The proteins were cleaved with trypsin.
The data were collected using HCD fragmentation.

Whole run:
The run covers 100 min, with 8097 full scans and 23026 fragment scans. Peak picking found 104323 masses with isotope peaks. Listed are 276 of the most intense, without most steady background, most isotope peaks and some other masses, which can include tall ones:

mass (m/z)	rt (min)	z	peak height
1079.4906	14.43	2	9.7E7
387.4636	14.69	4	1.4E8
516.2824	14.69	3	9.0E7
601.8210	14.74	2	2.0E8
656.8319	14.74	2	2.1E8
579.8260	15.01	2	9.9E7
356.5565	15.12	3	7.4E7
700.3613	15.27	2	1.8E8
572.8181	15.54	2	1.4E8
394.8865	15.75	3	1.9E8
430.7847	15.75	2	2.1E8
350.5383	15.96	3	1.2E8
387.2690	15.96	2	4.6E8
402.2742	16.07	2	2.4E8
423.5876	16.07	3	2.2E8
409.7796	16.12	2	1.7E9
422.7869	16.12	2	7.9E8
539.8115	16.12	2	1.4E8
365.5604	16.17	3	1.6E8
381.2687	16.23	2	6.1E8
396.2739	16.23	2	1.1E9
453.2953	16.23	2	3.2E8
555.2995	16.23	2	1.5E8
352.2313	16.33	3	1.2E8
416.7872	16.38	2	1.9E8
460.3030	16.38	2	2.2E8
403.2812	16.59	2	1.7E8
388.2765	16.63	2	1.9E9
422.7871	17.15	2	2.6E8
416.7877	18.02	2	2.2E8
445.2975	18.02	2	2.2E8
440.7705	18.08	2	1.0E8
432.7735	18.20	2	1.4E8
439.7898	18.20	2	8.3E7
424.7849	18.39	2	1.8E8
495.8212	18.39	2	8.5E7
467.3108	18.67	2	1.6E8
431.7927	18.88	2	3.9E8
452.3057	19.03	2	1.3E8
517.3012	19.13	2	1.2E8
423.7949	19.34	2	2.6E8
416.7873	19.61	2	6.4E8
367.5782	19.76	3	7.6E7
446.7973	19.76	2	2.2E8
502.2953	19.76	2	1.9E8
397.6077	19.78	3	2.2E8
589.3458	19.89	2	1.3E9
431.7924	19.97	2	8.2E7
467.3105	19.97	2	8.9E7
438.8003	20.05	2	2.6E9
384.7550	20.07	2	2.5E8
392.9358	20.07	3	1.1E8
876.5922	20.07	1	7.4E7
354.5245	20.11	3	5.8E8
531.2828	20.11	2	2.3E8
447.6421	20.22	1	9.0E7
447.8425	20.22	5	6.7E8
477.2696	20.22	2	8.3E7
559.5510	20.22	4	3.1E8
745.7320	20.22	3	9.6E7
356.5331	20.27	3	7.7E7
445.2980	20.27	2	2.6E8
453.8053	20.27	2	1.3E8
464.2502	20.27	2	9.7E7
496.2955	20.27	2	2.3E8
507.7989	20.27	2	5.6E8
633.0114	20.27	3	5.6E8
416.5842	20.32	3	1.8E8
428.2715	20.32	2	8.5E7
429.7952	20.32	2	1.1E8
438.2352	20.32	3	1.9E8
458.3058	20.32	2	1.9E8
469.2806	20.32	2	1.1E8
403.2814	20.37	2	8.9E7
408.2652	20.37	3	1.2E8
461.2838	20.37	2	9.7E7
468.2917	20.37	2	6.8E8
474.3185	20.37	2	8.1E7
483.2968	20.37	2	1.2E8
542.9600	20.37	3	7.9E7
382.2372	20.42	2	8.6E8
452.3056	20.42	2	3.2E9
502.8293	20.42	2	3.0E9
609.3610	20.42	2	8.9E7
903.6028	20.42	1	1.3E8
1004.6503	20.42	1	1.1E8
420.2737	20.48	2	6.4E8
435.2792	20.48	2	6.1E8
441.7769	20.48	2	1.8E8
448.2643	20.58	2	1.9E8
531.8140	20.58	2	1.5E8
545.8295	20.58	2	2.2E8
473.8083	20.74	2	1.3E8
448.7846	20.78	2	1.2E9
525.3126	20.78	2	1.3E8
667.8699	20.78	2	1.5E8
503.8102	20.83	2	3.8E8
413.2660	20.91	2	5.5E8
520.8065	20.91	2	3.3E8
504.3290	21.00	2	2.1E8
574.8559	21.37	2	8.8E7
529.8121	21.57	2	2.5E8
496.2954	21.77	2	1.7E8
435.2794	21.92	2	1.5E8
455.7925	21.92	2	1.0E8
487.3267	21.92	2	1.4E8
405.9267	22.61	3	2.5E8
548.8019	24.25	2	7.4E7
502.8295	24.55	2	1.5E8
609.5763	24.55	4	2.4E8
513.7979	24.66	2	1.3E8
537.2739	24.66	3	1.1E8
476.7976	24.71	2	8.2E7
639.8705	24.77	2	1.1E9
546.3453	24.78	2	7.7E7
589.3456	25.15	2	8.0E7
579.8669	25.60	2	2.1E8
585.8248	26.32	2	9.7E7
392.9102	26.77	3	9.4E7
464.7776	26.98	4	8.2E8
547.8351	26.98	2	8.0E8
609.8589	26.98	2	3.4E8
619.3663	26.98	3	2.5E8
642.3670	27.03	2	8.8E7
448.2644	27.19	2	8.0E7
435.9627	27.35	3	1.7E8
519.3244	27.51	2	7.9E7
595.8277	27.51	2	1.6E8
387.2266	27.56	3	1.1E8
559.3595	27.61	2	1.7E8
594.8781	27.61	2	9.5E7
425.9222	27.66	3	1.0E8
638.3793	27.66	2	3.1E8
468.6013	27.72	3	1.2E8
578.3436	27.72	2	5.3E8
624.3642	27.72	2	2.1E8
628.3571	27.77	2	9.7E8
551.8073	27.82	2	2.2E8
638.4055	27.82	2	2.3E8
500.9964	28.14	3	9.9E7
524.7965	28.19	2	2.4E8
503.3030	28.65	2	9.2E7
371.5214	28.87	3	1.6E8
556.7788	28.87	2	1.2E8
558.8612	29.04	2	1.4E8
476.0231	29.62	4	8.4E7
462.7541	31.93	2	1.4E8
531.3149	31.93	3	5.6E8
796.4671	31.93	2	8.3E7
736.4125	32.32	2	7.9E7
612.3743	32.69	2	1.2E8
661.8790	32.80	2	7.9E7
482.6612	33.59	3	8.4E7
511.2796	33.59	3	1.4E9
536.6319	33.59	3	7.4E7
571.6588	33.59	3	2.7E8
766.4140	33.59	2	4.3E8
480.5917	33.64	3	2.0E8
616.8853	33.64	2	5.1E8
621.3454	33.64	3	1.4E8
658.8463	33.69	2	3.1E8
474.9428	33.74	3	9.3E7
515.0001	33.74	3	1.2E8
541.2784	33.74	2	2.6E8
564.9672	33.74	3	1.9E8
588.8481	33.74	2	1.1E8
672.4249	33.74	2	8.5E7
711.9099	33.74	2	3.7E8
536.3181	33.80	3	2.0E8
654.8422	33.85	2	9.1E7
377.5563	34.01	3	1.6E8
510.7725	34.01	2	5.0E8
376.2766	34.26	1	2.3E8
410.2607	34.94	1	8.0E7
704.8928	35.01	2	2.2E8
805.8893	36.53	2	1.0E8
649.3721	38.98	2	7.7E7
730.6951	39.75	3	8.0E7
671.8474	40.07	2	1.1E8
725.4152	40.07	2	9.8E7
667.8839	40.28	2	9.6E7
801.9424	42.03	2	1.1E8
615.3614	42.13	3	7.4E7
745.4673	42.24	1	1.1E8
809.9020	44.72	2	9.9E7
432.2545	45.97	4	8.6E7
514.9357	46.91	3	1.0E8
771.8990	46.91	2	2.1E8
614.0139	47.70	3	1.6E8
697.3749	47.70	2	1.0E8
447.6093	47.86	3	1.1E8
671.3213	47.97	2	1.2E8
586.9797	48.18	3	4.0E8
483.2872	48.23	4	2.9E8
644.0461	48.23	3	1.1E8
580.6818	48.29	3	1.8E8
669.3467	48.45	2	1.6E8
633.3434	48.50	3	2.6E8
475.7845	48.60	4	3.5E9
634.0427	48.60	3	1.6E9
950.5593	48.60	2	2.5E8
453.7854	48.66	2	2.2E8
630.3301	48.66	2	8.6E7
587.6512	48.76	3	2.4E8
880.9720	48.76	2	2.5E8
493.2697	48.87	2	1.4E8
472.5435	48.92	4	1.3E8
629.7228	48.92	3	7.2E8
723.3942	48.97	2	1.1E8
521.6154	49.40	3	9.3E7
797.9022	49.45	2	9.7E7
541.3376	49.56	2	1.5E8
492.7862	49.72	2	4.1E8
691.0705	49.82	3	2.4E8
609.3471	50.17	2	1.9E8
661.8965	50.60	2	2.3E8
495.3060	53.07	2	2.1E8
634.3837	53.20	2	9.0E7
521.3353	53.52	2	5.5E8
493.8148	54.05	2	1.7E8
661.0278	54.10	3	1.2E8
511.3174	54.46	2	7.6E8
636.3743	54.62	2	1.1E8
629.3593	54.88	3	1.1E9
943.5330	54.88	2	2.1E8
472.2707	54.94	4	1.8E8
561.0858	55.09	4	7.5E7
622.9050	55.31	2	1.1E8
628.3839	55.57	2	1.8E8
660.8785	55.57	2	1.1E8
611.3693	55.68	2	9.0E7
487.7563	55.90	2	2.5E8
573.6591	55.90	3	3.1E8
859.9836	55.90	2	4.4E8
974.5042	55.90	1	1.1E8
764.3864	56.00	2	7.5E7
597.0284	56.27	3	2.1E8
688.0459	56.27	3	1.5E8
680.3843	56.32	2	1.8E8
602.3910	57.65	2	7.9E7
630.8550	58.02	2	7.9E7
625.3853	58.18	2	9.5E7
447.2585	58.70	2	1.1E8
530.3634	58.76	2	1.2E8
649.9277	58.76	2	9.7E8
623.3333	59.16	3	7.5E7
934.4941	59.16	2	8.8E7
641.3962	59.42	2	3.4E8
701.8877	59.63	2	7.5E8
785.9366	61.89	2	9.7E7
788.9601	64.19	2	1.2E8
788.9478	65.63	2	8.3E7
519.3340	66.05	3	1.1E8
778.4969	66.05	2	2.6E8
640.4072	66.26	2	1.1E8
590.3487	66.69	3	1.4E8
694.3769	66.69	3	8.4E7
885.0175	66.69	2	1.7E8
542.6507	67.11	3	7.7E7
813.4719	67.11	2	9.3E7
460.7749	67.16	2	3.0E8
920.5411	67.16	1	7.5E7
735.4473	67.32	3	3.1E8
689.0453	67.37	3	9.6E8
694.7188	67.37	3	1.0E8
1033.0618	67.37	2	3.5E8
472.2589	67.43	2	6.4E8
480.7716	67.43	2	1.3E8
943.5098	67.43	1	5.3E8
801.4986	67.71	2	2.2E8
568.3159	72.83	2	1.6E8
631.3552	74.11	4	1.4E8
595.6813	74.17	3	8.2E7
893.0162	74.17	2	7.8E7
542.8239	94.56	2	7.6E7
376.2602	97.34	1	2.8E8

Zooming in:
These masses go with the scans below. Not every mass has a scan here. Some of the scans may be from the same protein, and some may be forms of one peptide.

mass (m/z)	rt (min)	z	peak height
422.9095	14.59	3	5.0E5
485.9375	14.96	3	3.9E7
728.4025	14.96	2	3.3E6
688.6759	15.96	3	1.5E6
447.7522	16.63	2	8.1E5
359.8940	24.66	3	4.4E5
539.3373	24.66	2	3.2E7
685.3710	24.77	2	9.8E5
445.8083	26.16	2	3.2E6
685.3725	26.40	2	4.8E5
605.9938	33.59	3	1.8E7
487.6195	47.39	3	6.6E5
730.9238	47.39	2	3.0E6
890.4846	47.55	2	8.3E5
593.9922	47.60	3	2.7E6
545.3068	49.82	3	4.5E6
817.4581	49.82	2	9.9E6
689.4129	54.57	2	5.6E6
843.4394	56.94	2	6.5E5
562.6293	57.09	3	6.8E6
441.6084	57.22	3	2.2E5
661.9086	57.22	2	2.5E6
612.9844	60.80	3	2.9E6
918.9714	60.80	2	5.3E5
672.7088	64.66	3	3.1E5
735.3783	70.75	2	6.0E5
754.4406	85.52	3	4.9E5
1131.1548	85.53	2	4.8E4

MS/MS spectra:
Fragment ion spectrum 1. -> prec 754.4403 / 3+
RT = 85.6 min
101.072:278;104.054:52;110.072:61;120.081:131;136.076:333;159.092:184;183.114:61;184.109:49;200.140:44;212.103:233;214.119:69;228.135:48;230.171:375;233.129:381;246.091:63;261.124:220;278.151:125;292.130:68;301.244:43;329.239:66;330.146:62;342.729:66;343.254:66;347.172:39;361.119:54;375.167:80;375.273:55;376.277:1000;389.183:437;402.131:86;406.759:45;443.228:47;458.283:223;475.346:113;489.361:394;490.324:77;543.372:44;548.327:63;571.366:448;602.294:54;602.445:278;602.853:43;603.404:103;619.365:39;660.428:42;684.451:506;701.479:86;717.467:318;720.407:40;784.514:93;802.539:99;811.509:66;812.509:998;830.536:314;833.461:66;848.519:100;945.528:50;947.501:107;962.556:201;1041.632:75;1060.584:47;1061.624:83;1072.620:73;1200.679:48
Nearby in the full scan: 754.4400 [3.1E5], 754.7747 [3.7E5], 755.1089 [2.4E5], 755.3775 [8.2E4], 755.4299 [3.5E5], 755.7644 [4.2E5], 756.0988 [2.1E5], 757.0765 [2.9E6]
Labelled peaks: imm. Q (101.072), imm. M (104.054), imm. Y (136.076), int. QV-CO (200.140), int. VN (214.119), int. QV (228.135), cleaved tag (230.171), int. PY-CO (233.129), int. NM (246.091), int. PY (261.124), int. YQ (292.130), a1 (301.244), b1 (329.239), int. NMD (361.119), y1 (376.277), int. QPY (389.183), b2 (458.283), y2 (489.361), a3 (543.372), b3 (571.366), int. PYQVN (602.294), y3 (602.445), b4 (684.451), y4 (717.467), a5 (784.514), b5 (812.509), y5 (848.519), y6-NH3 (945.528), y6 (962.556), y7 (1061.624), b7 (1072.620), b8 (1200.679)
Leading candidate: (tmt)-VELLQPYQVNMDLIK(tmt) (near certain, 99%)

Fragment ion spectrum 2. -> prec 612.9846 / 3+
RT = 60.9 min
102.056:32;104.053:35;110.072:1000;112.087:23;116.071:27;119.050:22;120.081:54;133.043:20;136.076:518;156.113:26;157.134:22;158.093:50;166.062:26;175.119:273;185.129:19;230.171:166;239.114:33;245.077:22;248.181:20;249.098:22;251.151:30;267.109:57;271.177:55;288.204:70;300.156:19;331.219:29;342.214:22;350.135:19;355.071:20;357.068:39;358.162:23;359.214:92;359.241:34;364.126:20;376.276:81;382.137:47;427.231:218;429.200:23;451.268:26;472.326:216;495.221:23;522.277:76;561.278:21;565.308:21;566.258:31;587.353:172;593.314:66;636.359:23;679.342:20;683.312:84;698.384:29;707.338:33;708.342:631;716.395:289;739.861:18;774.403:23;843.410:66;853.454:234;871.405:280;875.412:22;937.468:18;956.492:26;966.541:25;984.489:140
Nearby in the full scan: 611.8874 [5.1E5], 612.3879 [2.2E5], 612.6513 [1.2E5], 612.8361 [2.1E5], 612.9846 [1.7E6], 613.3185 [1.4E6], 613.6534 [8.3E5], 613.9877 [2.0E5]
Labelled peaks: imm. E (102.056), imm. H (110.072), imm. R-NH3 (112.087), imm. Y (136.076), int. LA-CO (157.134), y1-NH3 (158.093), y1 (175.119), int. LA (185.129), cleaved tag (230.171), int. HE-CO (239.114), int. ED (245.077), int. HE-H2O (249.098), int. LH (251.151), int. HE (267.109), y2-NH3 (271.177), y2 (288.204), int. DLA (300.156), a1 (331.219), y3-NH3 (342.214), int. YAD (350.135), int. EDL (358.162), b1 (359.214), y3 (359.241), int. HED-H2O (364.126), int. HED (382.137), y7 2+ (427.231), int. EDLA (429.200), y4 (472.326), int. LHED (495.221), b2 (522.277), b7 2+ (561.278), y9 2+ (565.308), y5 (587.353), b3 (593.314), b9 2+ (683.312), y6-H2O (698.384), b4 (708.342), y6 (716.395), b10 2+ (739.861), a5 (843.410), y7 (853.454), b5 (871.405), a6 (956.492), y8 (966.541), b6 (984.489)
Leading candidate: (tmt)-EYADYLHEDLAIR (near certain, 99%)

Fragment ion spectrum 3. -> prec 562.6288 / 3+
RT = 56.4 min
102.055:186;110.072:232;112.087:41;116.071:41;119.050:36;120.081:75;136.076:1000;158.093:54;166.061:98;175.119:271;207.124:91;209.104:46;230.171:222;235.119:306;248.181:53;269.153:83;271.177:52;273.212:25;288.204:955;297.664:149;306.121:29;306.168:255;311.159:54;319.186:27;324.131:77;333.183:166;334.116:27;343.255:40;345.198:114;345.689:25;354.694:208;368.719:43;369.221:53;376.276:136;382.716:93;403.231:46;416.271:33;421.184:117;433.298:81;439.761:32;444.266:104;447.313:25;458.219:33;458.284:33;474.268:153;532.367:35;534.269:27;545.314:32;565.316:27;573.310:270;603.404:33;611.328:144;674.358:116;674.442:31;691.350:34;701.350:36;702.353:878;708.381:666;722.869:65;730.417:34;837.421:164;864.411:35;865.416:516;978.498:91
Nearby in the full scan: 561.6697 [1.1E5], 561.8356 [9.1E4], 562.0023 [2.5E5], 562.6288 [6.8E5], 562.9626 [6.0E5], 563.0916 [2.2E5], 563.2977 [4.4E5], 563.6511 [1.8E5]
Labelled peaks: imm. E (102.055), imm. H (110.072), imm. R-NH3 (112.087), imm. Y (136.076), y1-NH3 (158.093), y1 (175.119), int. PH-CO (207.124), int. HA (209.104), cleaved tag (230.171), int. PH (235.119), y2-NH3 (271.177), y2 (288.204), y5 2+ (306.168), int. HAD (324.131), b1 (345.198), y6-H2O 2+ (345.689), y6 2+ (354.694), y3 (403.231), a2 (416.271), int. PHAD (421.184), b2 (444.266), y4 (474.268), int. PHADL (534.269), a3 (545.314), b3 (573.310), y5 (611.328), a4 (674.358), y6-NH3 (691.350), b4 (702.353), y6 (708.381), a5 (837.421), b5 (865.416), b6 (978.498)
Leading candidate: (tmt)-DVEEYIPHADLR (near certain, 99%)

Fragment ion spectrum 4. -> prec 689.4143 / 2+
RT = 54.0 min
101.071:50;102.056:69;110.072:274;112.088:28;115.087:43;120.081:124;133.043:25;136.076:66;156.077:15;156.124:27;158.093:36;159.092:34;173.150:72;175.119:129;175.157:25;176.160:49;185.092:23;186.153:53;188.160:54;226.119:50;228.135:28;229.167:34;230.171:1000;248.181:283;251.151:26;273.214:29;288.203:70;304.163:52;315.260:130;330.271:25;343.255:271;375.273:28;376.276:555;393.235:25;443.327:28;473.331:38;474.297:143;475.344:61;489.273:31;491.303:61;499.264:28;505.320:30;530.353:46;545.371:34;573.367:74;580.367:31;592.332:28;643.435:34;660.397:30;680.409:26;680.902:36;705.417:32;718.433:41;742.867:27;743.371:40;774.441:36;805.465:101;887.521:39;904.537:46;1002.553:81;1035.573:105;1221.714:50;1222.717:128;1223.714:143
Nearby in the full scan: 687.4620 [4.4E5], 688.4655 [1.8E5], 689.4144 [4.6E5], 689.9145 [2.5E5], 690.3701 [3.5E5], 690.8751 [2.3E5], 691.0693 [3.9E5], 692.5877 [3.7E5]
Labelled peaks: cleaved tag (230.171), a1 (315.260), b1 (343.255), y1 (376.276), b2 (474.297), y2 (491.303), a3 (545.371), b3 (573.367), b4 (660.397), precursor-H2O 2+ (680.409), precursor-NH3 2+ (680.902), y4 (718.433), b5 (774.441), y5 (805.465), b6 (887.521), y6 (904.537), b7 (1002.553), y7 (1035.573)
Leading candidate: (tmt)-IMVSNLDK(tmt) (near certain, 99%)

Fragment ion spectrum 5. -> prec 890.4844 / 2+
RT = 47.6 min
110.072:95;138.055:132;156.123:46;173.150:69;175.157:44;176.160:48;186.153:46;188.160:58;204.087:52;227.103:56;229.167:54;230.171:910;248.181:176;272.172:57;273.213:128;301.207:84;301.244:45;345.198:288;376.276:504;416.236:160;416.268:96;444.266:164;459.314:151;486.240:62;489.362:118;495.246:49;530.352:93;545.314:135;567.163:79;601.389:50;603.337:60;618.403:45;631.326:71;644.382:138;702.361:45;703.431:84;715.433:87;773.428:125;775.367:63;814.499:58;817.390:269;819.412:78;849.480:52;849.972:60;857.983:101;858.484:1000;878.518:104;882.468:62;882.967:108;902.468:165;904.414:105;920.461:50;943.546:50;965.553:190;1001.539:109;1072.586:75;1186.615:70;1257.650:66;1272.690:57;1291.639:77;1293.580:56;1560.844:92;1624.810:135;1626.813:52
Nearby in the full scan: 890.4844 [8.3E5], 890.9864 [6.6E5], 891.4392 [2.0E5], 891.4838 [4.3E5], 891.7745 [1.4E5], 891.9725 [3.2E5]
Labelled peaks: cleaved tag (230.171), b1 (345.198), y1 (376.276), a2 (416.268), b2 (444.266), y2-CH4SO (459.314), y3-CH4SO (530.352), b3 (545.314), y4-CH4SO (601.389), b4 (644.382), y5-CH4SO (715.433), b5 (773.428), y6-CH4SO (814.499), precursor-CH4SO 2+ (858.484), b6 (902.468), y7-CH4SO (943.546), b7 (1001.539), y8-CH4SO (1072.586), b9 (1186.615), b10 (1257.650)
Leading candidate: (tmt)-DVTVEEVNAAM(ox)K(tmt) (near certain, 99%)

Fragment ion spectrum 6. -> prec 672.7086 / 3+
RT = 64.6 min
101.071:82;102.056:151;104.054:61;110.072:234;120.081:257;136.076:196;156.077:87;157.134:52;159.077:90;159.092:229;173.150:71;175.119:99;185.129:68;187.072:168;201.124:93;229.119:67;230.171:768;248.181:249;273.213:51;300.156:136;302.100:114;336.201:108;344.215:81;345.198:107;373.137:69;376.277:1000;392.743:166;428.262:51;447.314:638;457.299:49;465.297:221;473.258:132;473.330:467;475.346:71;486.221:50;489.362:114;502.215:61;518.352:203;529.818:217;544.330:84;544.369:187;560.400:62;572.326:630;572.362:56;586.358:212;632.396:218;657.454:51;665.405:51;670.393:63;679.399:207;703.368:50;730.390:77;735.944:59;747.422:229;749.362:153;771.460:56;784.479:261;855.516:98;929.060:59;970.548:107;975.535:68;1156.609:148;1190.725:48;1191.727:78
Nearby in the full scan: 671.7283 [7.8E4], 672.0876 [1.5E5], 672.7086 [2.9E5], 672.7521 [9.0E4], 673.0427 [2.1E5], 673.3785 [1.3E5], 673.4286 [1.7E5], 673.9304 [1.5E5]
Labelled peaks: cleaved tag (230.171), int. LAD (300.156), int. DAD (302.100), b1 (345.198), int. ADAD (373.137), y1 (376.277), y2 (447.314), b3 (473.258), y3 (518.352), a4 (544.330), b4 (572.326), y4 (632.396), y5-NH3 (730.390), y5 (747.422), b6 (784.479), b7 (855.516), b8 (970.548), y7 (975.535), b10 (1156.609)
Leading candidate: (tmt)-DAGVVLADADLDNAAK(tmt) (near certain, 99%)

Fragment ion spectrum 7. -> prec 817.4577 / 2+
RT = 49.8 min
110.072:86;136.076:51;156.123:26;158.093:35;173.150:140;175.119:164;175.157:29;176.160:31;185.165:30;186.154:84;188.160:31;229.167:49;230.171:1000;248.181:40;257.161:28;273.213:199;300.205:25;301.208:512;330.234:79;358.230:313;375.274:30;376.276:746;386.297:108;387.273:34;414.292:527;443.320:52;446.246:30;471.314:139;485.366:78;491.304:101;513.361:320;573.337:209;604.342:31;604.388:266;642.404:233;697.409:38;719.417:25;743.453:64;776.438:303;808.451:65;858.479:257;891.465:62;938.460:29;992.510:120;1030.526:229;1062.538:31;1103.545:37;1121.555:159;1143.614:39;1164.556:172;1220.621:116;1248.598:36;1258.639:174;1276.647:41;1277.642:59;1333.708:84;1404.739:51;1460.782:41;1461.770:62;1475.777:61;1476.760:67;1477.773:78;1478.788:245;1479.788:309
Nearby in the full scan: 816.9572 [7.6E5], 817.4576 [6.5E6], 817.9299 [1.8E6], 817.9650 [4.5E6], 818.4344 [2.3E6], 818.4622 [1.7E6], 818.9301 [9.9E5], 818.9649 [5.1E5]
Labelled peaks: cleaved tag (230.171), a1 (273.213), b1 (301.208), y1 (376.276), a2 (386.297), b2 (414.292), a3 (485.366), y2 (491.304), b3 (513.361), y3 (604.388), b4 (642.404), y4 (719.417), b5 (743.453), y5 (776.438), precursor-H2O 2+ (808.451), b6 (858.479), y6 (891.465), y7 (992.510), b8 (1030.526), y8-H2O (1103.545), y8 (1121.555), b9 (1143.614), y9 (1220.621), b10 (1258.639), y10 (1333.708)
Leading candidate: (tmt)-ALVETDGDLDK(tmt) (near certain, 99%)
Further peaks fit a co-eluting peptide: (tmt)-QLPEYSDGEIVR (2+, m/z 817.93): y1 (175.119), y3 (387.273), b2 (471.314), y5 (573.337), b4 (697.409), y8 (938.460), b7 (1062.538), y10 (1164.556), b9 (1248.598), y11 (1277.642)

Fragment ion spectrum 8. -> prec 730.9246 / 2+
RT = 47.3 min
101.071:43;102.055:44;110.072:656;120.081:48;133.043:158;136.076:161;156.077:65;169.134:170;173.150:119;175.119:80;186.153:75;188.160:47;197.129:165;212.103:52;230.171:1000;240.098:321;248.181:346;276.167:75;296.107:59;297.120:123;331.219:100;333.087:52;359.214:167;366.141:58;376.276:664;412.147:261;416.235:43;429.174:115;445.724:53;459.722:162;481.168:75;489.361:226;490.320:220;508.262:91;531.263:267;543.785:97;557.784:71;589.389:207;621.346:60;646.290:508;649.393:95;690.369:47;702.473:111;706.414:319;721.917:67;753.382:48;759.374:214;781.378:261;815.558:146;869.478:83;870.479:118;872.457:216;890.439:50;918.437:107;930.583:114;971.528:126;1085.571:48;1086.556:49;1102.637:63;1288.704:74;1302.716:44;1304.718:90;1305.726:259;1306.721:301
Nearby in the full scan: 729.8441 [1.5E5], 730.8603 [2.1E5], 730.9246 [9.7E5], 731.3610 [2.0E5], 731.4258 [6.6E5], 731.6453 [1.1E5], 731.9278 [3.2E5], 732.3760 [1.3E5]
Labelled peaks: imm. E (102.055), cleaved tag (230.171), a1 (331.219), b1 (359.214), y1 (376.276), b2 (416.235), y2 (490.320), b3 (531.263), y3 (589.389), b4 (646.290), y4 (702.473), precursor-H2O 2+ (721.917), b5 (759.374), y5 (815.558), b6 (872.457), y6 (930.583), b7 (971.528), b8 (1085.571), y8 (1102.637)
Leading candidate: (tmt)-EGDDIIVNK(tmt) (near certain, 99%)

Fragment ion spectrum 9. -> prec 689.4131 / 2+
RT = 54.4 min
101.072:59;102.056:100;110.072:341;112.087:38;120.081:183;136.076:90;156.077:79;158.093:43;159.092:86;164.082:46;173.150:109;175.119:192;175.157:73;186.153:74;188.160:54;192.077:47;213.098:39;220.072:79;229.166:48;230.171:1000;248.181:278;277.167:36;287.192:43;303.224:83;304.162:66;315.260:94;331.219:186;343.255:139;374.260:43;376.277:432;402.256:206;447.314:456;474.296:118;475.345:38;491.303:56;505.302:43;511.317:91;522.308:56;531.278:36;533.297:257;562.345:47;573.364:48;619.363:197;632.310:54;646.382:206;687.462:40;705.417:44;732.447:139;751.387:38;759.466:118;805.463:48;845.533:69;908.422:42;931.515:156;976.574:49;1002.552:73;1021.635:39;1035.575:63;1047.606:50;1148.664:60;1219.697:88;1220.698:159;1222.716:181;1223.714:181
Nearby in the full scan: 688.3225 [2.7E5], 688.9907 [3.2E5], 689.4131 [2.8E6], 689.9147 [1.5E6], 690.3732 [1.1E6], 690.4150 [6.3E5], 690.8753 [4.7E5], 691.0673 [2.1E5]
Same precursor as scan 4 and at about the same time. Shared peaks include scan 4's b1, b2, b3, b7, y1, y2, y5 and y7.
Labelled peaks: cleaved tag (230.171), a1 (315.260), b1 (343.255), y1 (376.277), b2 (474.296), y2 (491.303), b3 (573.364), y5 (805.463), b7 (1002.552), y7 (1035.575)
Leading candidate: (tmt)-IMVSNLDK(tmt) (very likely, 90%)

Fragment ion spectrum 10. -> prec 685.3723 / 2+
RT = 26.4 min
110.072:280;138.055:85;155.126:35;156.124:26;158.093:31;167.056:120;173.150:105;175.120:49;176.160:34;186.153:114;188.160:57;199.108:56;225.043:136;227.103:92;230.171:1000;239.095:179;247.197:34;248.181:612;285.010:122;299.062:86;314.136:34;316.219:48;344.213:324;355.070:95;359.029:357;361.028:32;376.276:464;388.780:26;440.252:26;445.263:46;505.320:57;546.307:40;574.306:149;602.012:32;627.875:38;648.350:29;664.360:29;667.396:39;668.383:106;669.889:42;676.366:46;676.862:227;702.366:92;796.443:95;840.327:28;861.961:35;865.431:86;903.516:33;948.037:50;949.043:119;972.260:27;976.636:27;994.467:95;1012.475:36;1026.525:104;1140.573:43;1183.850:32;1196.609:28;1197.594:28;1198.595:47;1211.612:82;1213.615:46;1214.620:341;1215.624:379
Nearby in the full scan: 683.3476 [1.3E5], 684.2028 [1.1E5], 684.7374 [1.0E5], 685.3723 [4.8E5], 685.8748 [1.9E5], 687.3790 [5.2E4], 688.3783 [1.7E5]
Labelled peaks: cleaved tag (230.171), a1 (316.219), b1 (344.213), y1 (376.276), b2 (445.263), y2 (505.320), a3 (546.307), b3 (574.306), y3 (668.383), precursor-H2O 2+ (676.366), precursor-NH3 2+ (676.862), b4 (702.366), y4 (796.443), b5 (865.431), b6 (994.467), y6 (1026.525)
Leading candidate: (tmt)-NTEQYEK(tmt) (near certain, 99%)

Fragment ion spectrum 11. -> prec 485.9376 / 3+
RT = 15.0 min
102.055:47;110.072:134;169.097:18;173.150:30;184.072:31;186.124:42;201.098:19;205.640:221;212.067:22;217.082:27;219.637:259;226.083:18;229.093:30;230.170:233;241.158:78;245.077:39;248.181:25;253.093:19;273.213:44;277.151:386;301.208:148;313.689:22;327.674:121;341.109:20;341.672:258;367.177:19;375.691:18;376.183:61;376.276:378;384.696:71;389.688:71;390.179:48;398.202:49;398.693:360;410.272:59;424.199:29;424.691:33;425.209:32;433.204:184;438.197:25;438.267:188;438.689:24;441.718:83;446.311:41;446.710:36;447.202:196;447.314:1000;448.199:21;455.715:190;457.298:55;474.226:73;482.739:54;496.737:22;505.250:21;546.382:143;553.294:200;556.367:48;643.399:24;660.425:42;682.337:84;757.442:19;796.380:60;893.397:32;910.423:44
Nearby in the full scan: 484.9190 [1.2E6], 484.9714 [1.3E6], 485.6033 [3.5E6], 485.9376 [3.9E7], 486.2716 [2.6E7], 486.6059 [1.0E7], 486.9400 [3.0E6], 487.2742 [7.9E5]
Labelled peaks: imm. E (102.055), imm. H (110.072), int. NN-CO (201.098), int. DE-CO (217.082), b2 2+ (219.637), int. NN (229.093), cleaved tag (230.170), int. DE (245.077), int. HD (253.093), a1 (273.213), b3 2+ (277.151), b1 (301.208), b4 2+ (341.672), y1 (376.276), b5-H2O 2+ (389.688), b5-NH3 2+ (390.179), b5 2+ (398.693), a2 (410.272), b2 (438.267), b6-H2O 2+ (446.710), b6-NH3 2+ (447.202), y2 (447.314), b6 2+ (455.715), b7-NH3 2+ (496.737), b7 2+ (505.250), y3 (546.382), b3 (553.294), y4-NH3 (643.399), y4 (660.425), b4 (682.337), y5-NH3 (757.442), b5 (796.380), b6-NH3 (893.397), b6 (910.423)
Leading candidate: (tmt)-AHDENNVAK(tmt) (near certain, 99%)

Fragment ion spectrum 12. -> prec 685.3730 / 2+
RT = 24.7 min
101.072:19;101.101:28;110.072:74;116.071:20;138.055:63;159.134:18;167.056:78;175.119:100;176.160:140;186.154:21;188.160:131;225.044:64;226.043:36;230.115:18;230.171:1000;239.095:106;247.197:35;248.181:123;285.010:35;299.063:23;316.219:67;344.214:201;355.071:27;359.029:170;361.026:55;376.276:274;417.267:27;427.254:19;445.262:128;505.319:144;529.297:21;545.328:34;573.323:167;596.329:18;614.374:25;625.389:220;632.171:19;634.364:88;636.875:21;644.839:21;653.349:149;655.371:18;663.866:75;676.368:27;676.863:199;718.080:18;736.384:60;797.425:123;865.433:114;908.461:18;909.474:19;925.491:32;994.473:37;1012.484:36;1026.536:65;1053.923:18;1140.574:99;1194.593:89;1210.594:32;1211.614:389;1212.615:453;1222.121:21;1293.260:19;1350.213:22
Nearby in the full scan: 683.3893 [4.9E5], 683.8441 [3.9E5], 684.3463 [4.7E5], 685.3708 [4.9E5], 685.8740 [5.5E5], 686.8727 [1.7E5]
Labelled peaks: imm. Q (101.072), cleaved tag (230.171), a1 (316.219), b1 (344.214), y1 (376.276), a2 (417.267), b2-H2O (427.254), b2 (445.262), y2 (505.319), a3 (545.328), b3 (573.323), precursor-H2O 2+ (676.368), precursor-NH3 2+ (676.863), y4 (797.425), b5 (865.433), y5-NH3 (908.461), y5 (925.491), b6 (994.473), y6 (1026.536)
Leading candidate: (tmt)-NTQEYEK(tmt) (toss-up, 45%) or (tmt)-NTEQYEK(tmt) (long shot, 25%)

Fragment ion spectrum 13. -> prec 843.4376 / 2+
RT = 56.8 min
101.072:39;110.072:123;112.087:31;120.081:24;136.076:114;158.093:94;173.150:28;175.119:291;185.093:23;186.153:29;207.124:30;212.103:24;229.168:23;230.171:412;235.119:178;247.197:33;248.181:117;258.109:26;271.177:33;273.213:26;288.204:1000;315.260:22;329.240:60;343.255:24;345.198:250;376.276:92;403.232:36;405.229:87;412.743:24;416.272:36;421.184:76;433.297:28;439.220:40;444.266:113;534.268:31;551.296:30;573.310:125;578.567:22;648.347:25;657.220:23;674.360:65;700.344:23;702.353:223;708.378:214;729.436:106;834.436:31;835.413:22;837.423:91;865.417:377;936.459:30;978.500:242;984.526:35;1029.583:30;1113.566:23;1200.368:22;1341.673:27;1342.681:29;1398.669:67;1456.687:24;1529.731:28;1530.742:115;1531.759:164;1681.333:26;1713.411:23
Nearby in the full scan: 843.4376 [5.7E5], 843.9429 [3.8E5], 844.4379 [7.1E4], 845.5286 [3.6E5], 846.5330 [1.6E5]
Same neutral mass as scan 3, at another charge and at about the same time. Shared peaks include that scan's b3, b4, b5, b6, y1, y2, y3 and y6.
Labelled peaks: imm. H (110.072), imm. R-NH3 (112.087), imm. Y (136.076), y1-NH3 (158.093), y1 (175.119), int. PH-CO (207.124), cleaved tag (230.171), int. PH (235.119), y2-NH3 (271.177), y2 (288.204), b1 (345.198), y3 (403.232), a2 (416.272), int. PHAD (421.184), b2 (444.266), int. PHADL (534.268), b3 (573.310), a4 (674.360), b4 (702.353), y6 (708.378), precursor-H2O 2+ (834.436), a5 (837.423), b5 (865.417), b6 (978.500), y8 (984.526), y9 (1113.566), y11 (1341.673), y11 13C (1342.681), b10 (1398.669)
Leading candidate: (tmt)-DVEEYIPHADLR (near certain, 99%)

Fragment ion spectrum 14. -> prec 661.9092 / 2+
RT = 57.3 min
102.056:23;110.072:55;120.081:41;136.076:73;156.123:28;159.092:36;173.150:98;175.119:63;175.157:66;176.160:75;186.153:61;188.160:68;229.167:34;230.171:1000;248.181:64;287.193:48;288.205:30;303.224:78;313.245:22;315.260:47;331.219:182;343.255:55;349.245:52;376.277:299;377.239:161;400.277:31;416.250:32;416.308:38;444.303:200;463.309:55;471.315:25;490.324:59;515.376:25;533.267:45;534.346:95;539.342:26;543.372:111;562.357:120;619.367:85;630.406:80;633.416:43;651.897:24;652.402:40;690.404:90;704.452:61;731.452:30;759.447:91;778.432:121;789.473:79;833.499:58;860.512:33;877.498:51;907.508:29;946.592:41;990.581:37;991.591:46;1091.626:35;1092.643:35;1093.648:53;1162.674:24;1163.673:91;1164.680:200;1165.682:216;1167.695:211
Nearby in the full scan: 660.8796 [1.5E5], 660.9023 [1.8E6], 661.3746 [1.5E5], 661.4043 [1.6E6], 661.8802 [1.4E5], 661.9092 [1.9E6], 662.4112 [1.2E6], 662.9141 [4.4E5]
Labelled peaks: imm. E (102.056), imm. F (120.081), cleaved tag (230.171), a1 (349.245), y1 (376.277), b1 (377.239), y2 (463.309), b2 (490.324), y3 (534.346), b3 (619.367), y4 (633.416), b4 (690.404), y5 (704.452), b5 (789.473), y6 (833.499), b6 (860.512)
Leading candidate: (tmt)-FIEAVASK(tmt) (near certain, 99%)

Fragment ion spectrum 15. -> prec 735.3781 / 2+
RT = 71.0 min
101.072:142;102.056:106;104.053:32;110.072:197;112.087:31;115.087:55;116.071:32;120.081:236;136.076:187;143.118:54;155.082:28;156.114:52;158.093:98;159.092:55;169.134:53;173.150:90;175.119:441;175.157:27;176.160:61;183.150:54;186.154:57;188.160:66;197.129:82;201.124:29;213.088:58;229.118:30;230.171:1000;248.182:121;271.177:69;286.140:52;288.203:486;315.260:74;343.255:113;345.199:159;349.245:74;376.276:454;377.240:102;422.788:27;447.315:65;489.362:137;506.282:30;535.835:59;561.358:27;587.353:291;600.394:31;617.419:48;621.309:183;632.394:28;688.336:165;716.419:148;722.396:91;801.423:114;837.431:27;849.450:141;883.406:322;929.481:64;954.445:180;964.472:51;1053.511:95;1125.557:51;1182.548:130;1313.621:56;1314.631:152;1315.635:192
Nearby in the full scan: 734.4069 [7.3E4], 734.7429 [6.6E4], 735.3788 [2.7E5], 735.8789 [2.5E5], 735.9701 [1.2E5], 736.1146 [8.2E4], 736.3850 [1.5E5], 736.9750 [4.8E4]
Labelled peaks: imm. E (102.056), imm. R-NH3 (112.087), imm. F (120.081), y1-NH3 (158.093), y1 (175.119), cleaved tag (230.171), y2-NH3 (271.177), int. DAV (286.140), y2 (288.203), a1 (349.245), b1 (377.240), b2 (506.282), y5 (587.353), b3 (621.309), y7 (849.450), b5 (883.406), b6 (954.445), y8 (964.472), b7 (1053.511), b8 (1182.548)
Leading candidate: (tmt)-FEDFDAVEIR (near certain, 99%)

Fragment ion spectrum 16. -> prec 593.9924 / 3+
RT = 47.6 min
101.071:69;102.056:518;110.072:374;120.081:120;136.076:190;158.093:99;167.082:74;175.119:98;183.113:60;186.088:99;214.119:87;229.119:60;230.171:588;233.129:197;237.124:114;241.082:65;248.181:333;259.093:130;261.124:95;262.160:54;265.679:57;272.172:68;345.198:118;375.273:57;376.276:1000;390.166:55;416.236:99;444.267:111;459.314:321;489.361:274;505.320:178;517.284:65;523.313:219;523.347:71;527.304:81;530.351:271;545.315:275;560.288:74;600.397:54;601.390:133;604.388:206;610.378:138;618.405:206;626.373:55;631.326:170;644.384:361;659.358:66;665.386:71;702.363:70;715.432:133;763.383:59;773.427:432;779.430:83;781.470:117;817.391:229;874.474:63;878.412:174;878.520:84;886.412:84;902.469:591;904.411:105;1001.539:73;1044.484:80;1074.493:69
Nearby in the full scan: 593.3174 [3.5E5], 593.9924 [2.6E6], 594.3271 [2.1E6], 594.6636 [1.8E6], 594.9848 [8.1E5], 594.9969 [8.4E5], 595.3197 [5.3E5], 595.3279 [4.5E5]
Same neutral mass as scan 5, in a different charge state and at about the same time. The peaks in common include that scan's b1, b2, b3, b4, b5, b6, b7 and y1.
Labelled peaks: imm. E (102.056), cleaved tag (230.171), y2 2+ (262.160), b1 (345.198), y1 (376.276), b2 (444.267), y2-CH4SO (459.314), y2 (523.313), b3-H2O (527.304), y3-CH4SO (530.351), b3 (545.315), y8-NH3 2+ (560.288), y4-CH4SO (601.390), b4-H2O (626.373), b4 (644.384), y4 (665.386), y5-CH4SO (715.432), b5 (773.427), y5 (779.430), a6 (874.474), b6 (902.469), b7 (1001.539)
Leading candidate: (tmt)-DVTVEEVNAAM(ox)K(tmt) (near certain, 99%)
Further peaks fit a co-eluting peptide: (tmt)-ADTNADSPYELK(tmt) (3+, m/z 594.65): b2 (416.236), y2 (489.361), b3 (517.284), y3 (618.405), b4 (631.326), b5 (702.363), y4 (781.470), b6 (817.391), y5 (878.520)

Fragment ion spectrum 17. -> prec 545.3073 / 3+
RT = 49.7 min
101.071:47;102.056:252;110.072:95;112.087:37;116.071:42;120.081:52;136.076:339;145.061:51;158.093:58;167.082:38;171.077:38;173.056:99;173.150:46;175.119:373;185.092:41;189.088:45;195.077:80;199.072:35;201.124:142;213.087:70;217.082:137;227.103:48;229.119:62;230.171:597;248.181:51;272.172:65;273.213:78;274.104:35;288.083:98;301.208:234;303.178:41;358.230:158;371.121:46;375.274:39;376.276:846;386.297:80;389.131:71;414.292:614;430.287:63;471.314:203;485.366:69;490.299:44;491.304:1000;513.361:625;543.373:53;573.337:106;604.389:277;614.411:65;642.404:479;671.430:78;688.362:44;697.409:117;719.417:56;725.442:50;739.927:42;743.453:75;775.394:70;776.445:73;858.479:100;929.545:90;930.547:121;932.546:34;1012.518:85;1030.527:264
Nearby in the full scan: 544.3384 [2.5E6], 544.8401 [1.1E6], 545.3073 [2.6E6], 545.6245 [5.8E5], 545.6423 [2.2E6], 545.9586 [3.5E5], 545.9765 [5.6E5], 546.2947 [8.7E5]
The same neutral mass as scan 7, at another charge and at about the same time. Shared peaks include scan 7's b5, b6, b8, y1, y2, y3, y4 and y5.
Labelled peaks: imm. E (102.056), int. DG-CO (145.061), int. DG (173.056), int. TD-CO (189.088), int. TD-H2O (199.072), int. VE-CO (201.124), int. TD (217.082), int. VE (229.119), cleaved tag (230.171), a1 (273.213), int. TDG (274.104), int. DGD (288.083), b1 (301.208), y1 (376.276), a2 (386.297), int. TDGD (389.131), b2 (414.292), a3 (485.366), y2 (491.304), b3 (513.361), y3 (604.389), a4 (614.411), b4 (642.404), y4 (719.417), b5-H2O (725.442), b5 (743.453), y5 (776.445), b6 (858.479), b8-H2O (1012.518), b8 (1030.527)
Leading candidate: (tmt)-ALVETDGDLDK(tmt) (near certain, 99%)

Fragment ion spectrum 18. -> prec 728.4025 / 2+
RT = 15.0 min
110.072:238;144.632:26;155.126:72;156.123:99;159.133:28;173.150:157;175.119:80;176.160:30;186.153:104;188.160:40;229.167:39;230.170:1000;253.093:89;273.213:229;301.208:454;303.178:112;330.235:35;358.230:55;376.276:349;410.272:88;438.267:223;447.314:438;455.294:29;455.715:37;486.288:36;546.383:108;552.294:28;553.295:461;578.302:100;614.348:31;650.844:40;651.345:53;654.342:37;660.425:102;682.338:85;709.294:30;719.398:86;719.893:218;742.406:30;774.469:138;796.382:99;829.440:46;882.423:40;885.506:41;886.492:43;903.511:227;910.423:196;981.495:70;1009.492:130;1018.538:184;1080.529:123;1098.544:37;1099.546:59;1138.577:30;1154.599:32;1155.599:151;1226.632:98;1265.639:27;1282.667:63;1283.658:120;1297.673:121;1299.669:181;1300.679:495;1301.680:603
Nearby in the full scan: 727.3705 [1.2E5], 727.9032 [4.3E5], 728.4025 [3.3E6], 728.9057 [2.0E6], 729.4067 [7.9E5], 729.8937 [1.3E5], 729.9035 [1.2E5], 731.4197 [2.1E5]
The same neutral mass as scan 11, at another charge and at about the same time. Shared peaks include scan 11's b4, b5, b6, b6 2+, y1, y2, y3 and y4.
Labelled peaks: imm. H (110.072), cleaved tag (230.170), int. HD (253.093), a1 (273.213), b1 (301.208), y1 (376.276), a2 (410.272), b2 (438.267), y2 (447.314), b6 2+ (455.715), y3 (546.383), b3 (553.295), y8 2+ (578.302), a4 (654.342), y4 (660.425), b4 (682.338), precursor-H2O 2+ (719.398), precursor-NH3 2+ (719.893), y5 (774.469), b5 (796.382), a6 (882.423), y6-H2O (885.506), y6-NH3 (886.492), y6 (903.511), b6 (910.423), a7 (981.495), b7 (1009.492), y7 (1018.538), b8 (1080.529), y8-NH3 (1138.577), y8 (1155.599)
Leading candidate: (tmt)-AHDENNVAK(tmt) (near certain, 99%)
Further peaks fit a co-eluting peptide: (tmt)-QQQQSPVEQR (2+, m/z 728.89): y1 (175.119), y2 (303.178), b2 (486.288), b3 (614.348), b4 (742.406), b5 (829.440), y9 (1099.546), b8 (1154.599), b9 (1282.667)

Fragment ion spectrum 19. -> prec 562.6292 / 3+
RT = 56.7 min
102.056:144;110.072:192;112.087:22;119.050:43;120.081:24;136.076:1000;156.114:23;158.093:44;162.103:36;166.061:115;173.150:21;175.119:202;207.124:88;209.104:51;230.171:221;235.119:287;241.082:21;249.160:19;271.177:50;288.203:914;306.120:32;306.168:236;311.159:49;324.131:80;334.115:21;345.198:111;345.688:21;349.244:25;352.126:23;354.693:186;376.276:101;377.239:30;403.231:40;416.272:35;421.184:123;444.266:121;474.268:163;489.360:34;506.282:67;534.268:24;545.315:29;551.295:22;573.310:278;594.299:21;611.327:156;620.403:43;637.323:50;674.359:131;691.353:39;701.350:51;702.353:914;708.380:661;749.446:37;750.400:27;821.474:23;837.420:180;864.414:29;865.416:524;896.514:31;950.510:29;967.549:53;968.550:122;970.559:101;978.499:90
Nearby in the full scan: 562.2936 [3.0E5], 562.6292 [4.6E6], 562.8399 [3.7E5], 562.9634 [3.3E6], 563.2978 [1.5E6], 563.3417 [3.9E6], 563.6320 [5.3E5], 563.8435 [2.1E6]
The same precursor as scan 3 and at about the same time. Recurring here: scan 3's y1, y2, y3, y4, y5, y5 2+, y6 and y6 2+.
Labelled peaks: imm. E (102.056), imm. H (110.072), imm. R-NH3 (112.087), imm. Y (136.076), y1-NH3 (158.093), y1 (175.119), int. PH-CO (207.124), int. HA (209.104), cleaved tag (230.171), int. PH (235.119), y2-NH3 (271.177), y2 (288.203), y5 2+ (306.168), int. HAD (324.131), b1 (345.198), y6-H2O 2+ (345.688), y6 2+ (354.693), y3 (403.231), a2 (416.272), int. PHAD (421.184), b2 (444.266), y4 (474.268), int. PHADL (534.268), a3 (545.315), b3 (573.310), y5-NH3 (594.299), y5 (611.327), a4 (674.359), y6-NH3 (691.353), b4 (702.353), y6 (708.380), a5 (837.420), b5 (865.416), a6 (950.510), b6 (978.499)
Leading candidate: (tmt)-DVEEYIPHADLR (near certain, 99%)

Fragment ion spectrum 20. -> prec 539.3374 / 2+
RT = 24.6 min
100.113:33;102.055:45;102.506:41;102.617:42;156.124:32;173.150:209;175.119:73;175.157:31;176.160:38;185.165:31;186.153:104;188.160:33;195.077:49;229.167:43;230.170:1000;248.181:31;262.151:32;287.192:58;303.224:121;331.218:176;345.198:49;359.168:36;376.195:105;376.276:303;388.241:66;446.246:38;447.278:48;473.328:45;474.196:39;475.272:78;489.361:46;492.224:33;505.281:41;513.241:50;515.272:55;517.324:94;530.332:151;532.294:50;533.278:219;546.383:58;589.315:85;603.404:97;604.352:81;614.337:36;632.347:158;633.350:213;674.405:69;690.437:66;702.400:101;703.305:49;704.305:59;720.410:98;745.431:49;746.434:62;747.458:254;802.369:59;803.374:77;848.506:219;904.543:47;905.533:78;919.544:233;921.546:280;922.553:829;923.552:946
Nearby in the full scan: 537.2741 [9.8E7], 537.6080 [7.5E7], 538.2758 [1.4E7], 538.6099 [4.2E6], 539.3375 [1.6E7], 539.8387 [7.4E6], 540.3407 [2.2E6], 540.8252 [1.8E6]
Labelled peaks: cleaved tag (230.170), a1 (303.224), b1 (331.218), y1 (376.276), b2 (388.241), a3 (447.278), b3 (475.272), y2 (489.361), precursor-H2O 2+ (530.332), b4 (532.294), y3 (546.383), b5 (589.315), y4 (603.404), a6 (674.405), y5 (690.437), b6 (702.400), y6 (747.458)
Leading candidate: (tmt)-TGSGGLK(tmt) (near certain, 99%)

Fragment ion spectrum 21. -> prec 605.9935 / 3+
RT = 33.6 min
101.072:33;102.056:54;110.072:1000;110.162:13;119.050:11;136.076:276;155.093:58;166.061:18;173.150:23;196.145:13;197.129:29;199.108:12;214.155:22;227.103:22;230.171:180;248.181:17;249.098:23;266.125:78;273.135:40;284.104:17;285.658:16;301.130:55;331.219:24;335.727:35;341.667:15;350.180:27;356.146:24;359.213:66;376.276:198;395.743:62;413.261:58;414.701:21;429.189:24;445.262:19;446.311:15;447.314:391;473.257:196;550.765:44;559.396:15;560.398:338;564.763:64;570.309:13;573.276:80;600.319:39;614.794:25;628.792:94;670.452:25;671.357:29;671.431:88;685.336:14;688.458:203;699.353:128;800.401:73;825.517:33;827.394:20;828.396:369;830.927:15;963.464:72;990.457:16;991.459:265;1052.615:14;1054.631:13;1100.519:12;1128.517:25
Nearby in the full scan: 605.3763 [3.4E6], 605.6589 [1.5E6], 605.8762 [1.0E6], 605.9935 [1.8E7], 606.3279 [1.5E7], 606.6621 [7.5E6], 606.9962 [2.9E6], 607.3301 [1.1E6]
Labelled peaks: imm. Q (101.072), imm. E (102.056), imm. H (110.072), imm. Y (136.076), int. PE-CO (199.108), int. PE (227.103), cleaved tag (230.171), int. HQ (266.125), int. YH-CO (273.135), int. YH (301.130), a1 (331.219), int. PEE (356.146), b1 (359.213), y1 (376.276), y5 2+ (413.261), int. YHQ (429.189), a2 (445.262), y2 (447.314), b2 (473.257), y3 (560.398), b7 2+ (564.763), b3 (570.309), precursor-NH3 3+ (600.319), b8 2+ (628.792), a4 (671.357), y4-NH3 (671.431), b9 2+ (685.336), y4 (688.458), b4 (699.353), a5 (800.401), y5 (825.517), b5 (828.396), a6 (963.464), b6 (991.459), a7 (1100.519), b7 (1128.517)
Leading candidate: (tmt)-ENPEEYHQIAK(tmt) (near certain, 99%)

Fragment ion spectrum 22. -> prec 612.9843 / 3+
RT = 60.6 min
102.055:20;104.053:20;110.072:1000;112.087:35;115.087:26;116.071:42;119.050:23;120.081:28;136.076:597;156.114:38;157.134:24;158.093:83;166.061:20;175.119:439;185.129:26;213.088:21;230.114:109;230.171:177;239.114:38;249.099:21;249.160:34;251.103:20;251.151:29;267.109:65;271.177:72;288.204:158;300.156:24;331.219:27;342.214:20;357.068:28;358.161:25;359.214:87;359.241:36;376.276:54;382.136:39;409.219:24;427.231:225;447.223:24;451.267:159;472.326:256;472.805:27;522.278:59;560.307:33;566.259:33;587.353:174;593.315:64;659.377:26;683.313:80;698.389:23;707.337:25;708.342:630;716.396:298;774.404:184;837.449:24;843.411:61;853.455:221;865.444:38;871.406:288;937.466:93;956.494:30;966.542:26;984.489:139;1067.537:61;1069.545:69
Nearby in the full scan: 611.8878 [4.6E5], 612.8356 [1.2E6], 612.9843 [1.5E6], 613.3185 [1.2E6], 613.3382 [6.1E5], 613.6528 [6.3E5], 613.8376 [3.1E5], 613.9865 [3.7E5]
Same precursor as scan 2 and at about the same time. Recurring here: that scan's y2, y3, y4, y5, y6, y7, y7 2+ and y8.
Labelled peaks: imm. E (102.055), imm. H (110.072), imm. R-NH3 (112.087), imm. Y (136.076), int. LA-CO (157.134), y1-NH3 (158.093), y1 (175.119), int. LA (185.129), cleaved tag (230.171), int. HE-CO (239.114), int. HE-H2O (249.099), int. LH (251.151), int. HE (267.109), y2-NH3 (271.177), y2 (288.204), int. DLA (300.156), a1 (331.219), y3-NH3 (342.214), int. EDL (358.161), b1 (359.214), y3 (359.241), int. HED (382.136), y7 2+ (427.231), y4 (472.326), b2 (522.278), y5 (587.353), b3 (593.315), b9 2+ (683.313), y6-H2O (698.389), b4 (708.342), y6 (716.396), a5 (843.411), y7 (853.455), b5 (871.406), a6 (956.494), y8 (966.542), b6 (984.489)
Leading candidate: (tmt)-EYADYLHEDLAIR (near certain, 99%)

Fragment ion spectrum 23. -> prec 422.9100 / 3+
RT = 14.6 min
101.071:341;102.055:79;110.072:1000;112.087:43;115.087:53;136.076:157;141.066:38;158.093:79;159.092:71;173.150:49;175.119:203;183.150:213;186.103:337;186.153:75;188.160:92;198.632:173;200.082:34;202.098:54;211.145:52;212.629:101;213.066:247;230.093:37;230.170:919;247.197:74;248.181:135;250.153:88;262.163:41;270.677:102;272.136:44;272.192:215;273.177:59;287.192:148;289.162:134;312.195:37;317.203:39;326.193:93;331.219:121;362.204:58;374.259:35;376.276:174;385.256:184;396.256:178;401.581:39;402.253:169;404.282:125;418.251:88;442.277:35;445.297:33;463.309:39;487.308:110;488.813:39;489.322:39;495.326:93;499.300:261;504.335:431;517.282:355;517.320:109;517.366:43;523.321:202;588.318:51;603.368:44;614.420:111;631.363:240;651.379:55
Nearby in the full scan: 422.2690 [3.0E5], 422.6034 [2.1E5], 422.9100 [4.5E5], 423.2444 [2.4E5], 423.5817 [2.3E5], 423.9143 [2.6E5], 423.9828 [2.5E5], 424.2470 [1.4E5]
Labelled peaks: imm. H (110.072), imm. R-NH3 (112.087), y1-NH3 (158.093), y1 (175.119), cleaved tag (230.170), y5 2+ (250.153), y3-NH3 (272.136), y3 (289.162), b1 (317.203), b2 (418.251), a3 (489.322), y5 (499.300), b3 (517.320), a4 (603.368), b4 (631.363)
Leading candidate: (tmt)-STVNHPIGGR (very likely, 95%)

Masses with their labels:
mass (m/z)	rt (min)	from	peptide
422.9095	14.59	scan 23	(tmt)-STVNHPIGGR
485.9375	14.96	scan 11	(tmt)-AHDENNVAK(tmt)
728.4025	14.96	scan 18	(tmt)-AHDENNVAK(tmt)
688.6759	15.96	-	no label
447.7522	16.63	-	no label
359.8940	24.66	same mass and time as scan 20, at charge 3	(tmt)-TGSGGLK(tmt)
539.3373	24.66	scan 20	(tmt)-TGSGGLK(tmt)
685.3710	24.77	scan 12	(tmt)-NTQEYEK(tmt) (only a guess)
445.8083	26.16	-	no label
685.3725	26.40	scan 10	(tmt)-NTEQYEK(tmt)
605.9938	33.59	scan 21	(tmt)-ENPEEYHQIAK(tmt)
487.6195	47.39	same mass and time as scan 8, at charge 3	(tmt)-EGDDIIVNK(tmt)
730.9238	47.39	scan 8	(tmt)-EGDDIIVNK(tmt)
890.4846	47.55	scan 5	(tmt)-DVTVEEVNAAM(ox)K(tmt)
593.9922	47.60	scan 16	(tmt)-DVTVEEVNAAM(ox)K(tmt)
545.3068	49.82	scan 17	(tmt)-ALVETDGDLDK(tmt)
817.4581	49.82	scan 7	(tmt)-ALVETDGDLDK(tmt)
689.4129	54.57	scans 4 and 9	(tmt)-IMVSNLDK(tmt)
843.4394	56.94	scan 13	(tmt)-DVEEYIPHADLR
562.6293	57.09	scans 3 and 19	(tmt)-DVEEYIPHADLR
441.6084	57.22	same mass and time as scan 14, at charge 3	(tmt)-FIEAVASK(tmt)
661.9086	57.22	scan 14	(tmt)-FIEAVASK(tmt)
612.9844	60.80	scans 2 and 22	(tmt)-EYADYLHEDLAIR
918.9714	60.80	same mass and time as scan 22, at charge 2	(tmt)-EYADYLHEDLAIR
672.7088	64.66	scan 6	(tmt)-DAGVVLADADLDNAAK(tmt)
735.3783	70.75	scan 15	(tmt)-FEDFDAVEIR
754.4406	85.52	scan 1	(tmt)-VELLQPYQVNMDLIK(tmt)
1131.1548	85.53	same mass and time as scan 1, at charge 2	(tmt)-VELLQPYQVNMDLIK(tmt)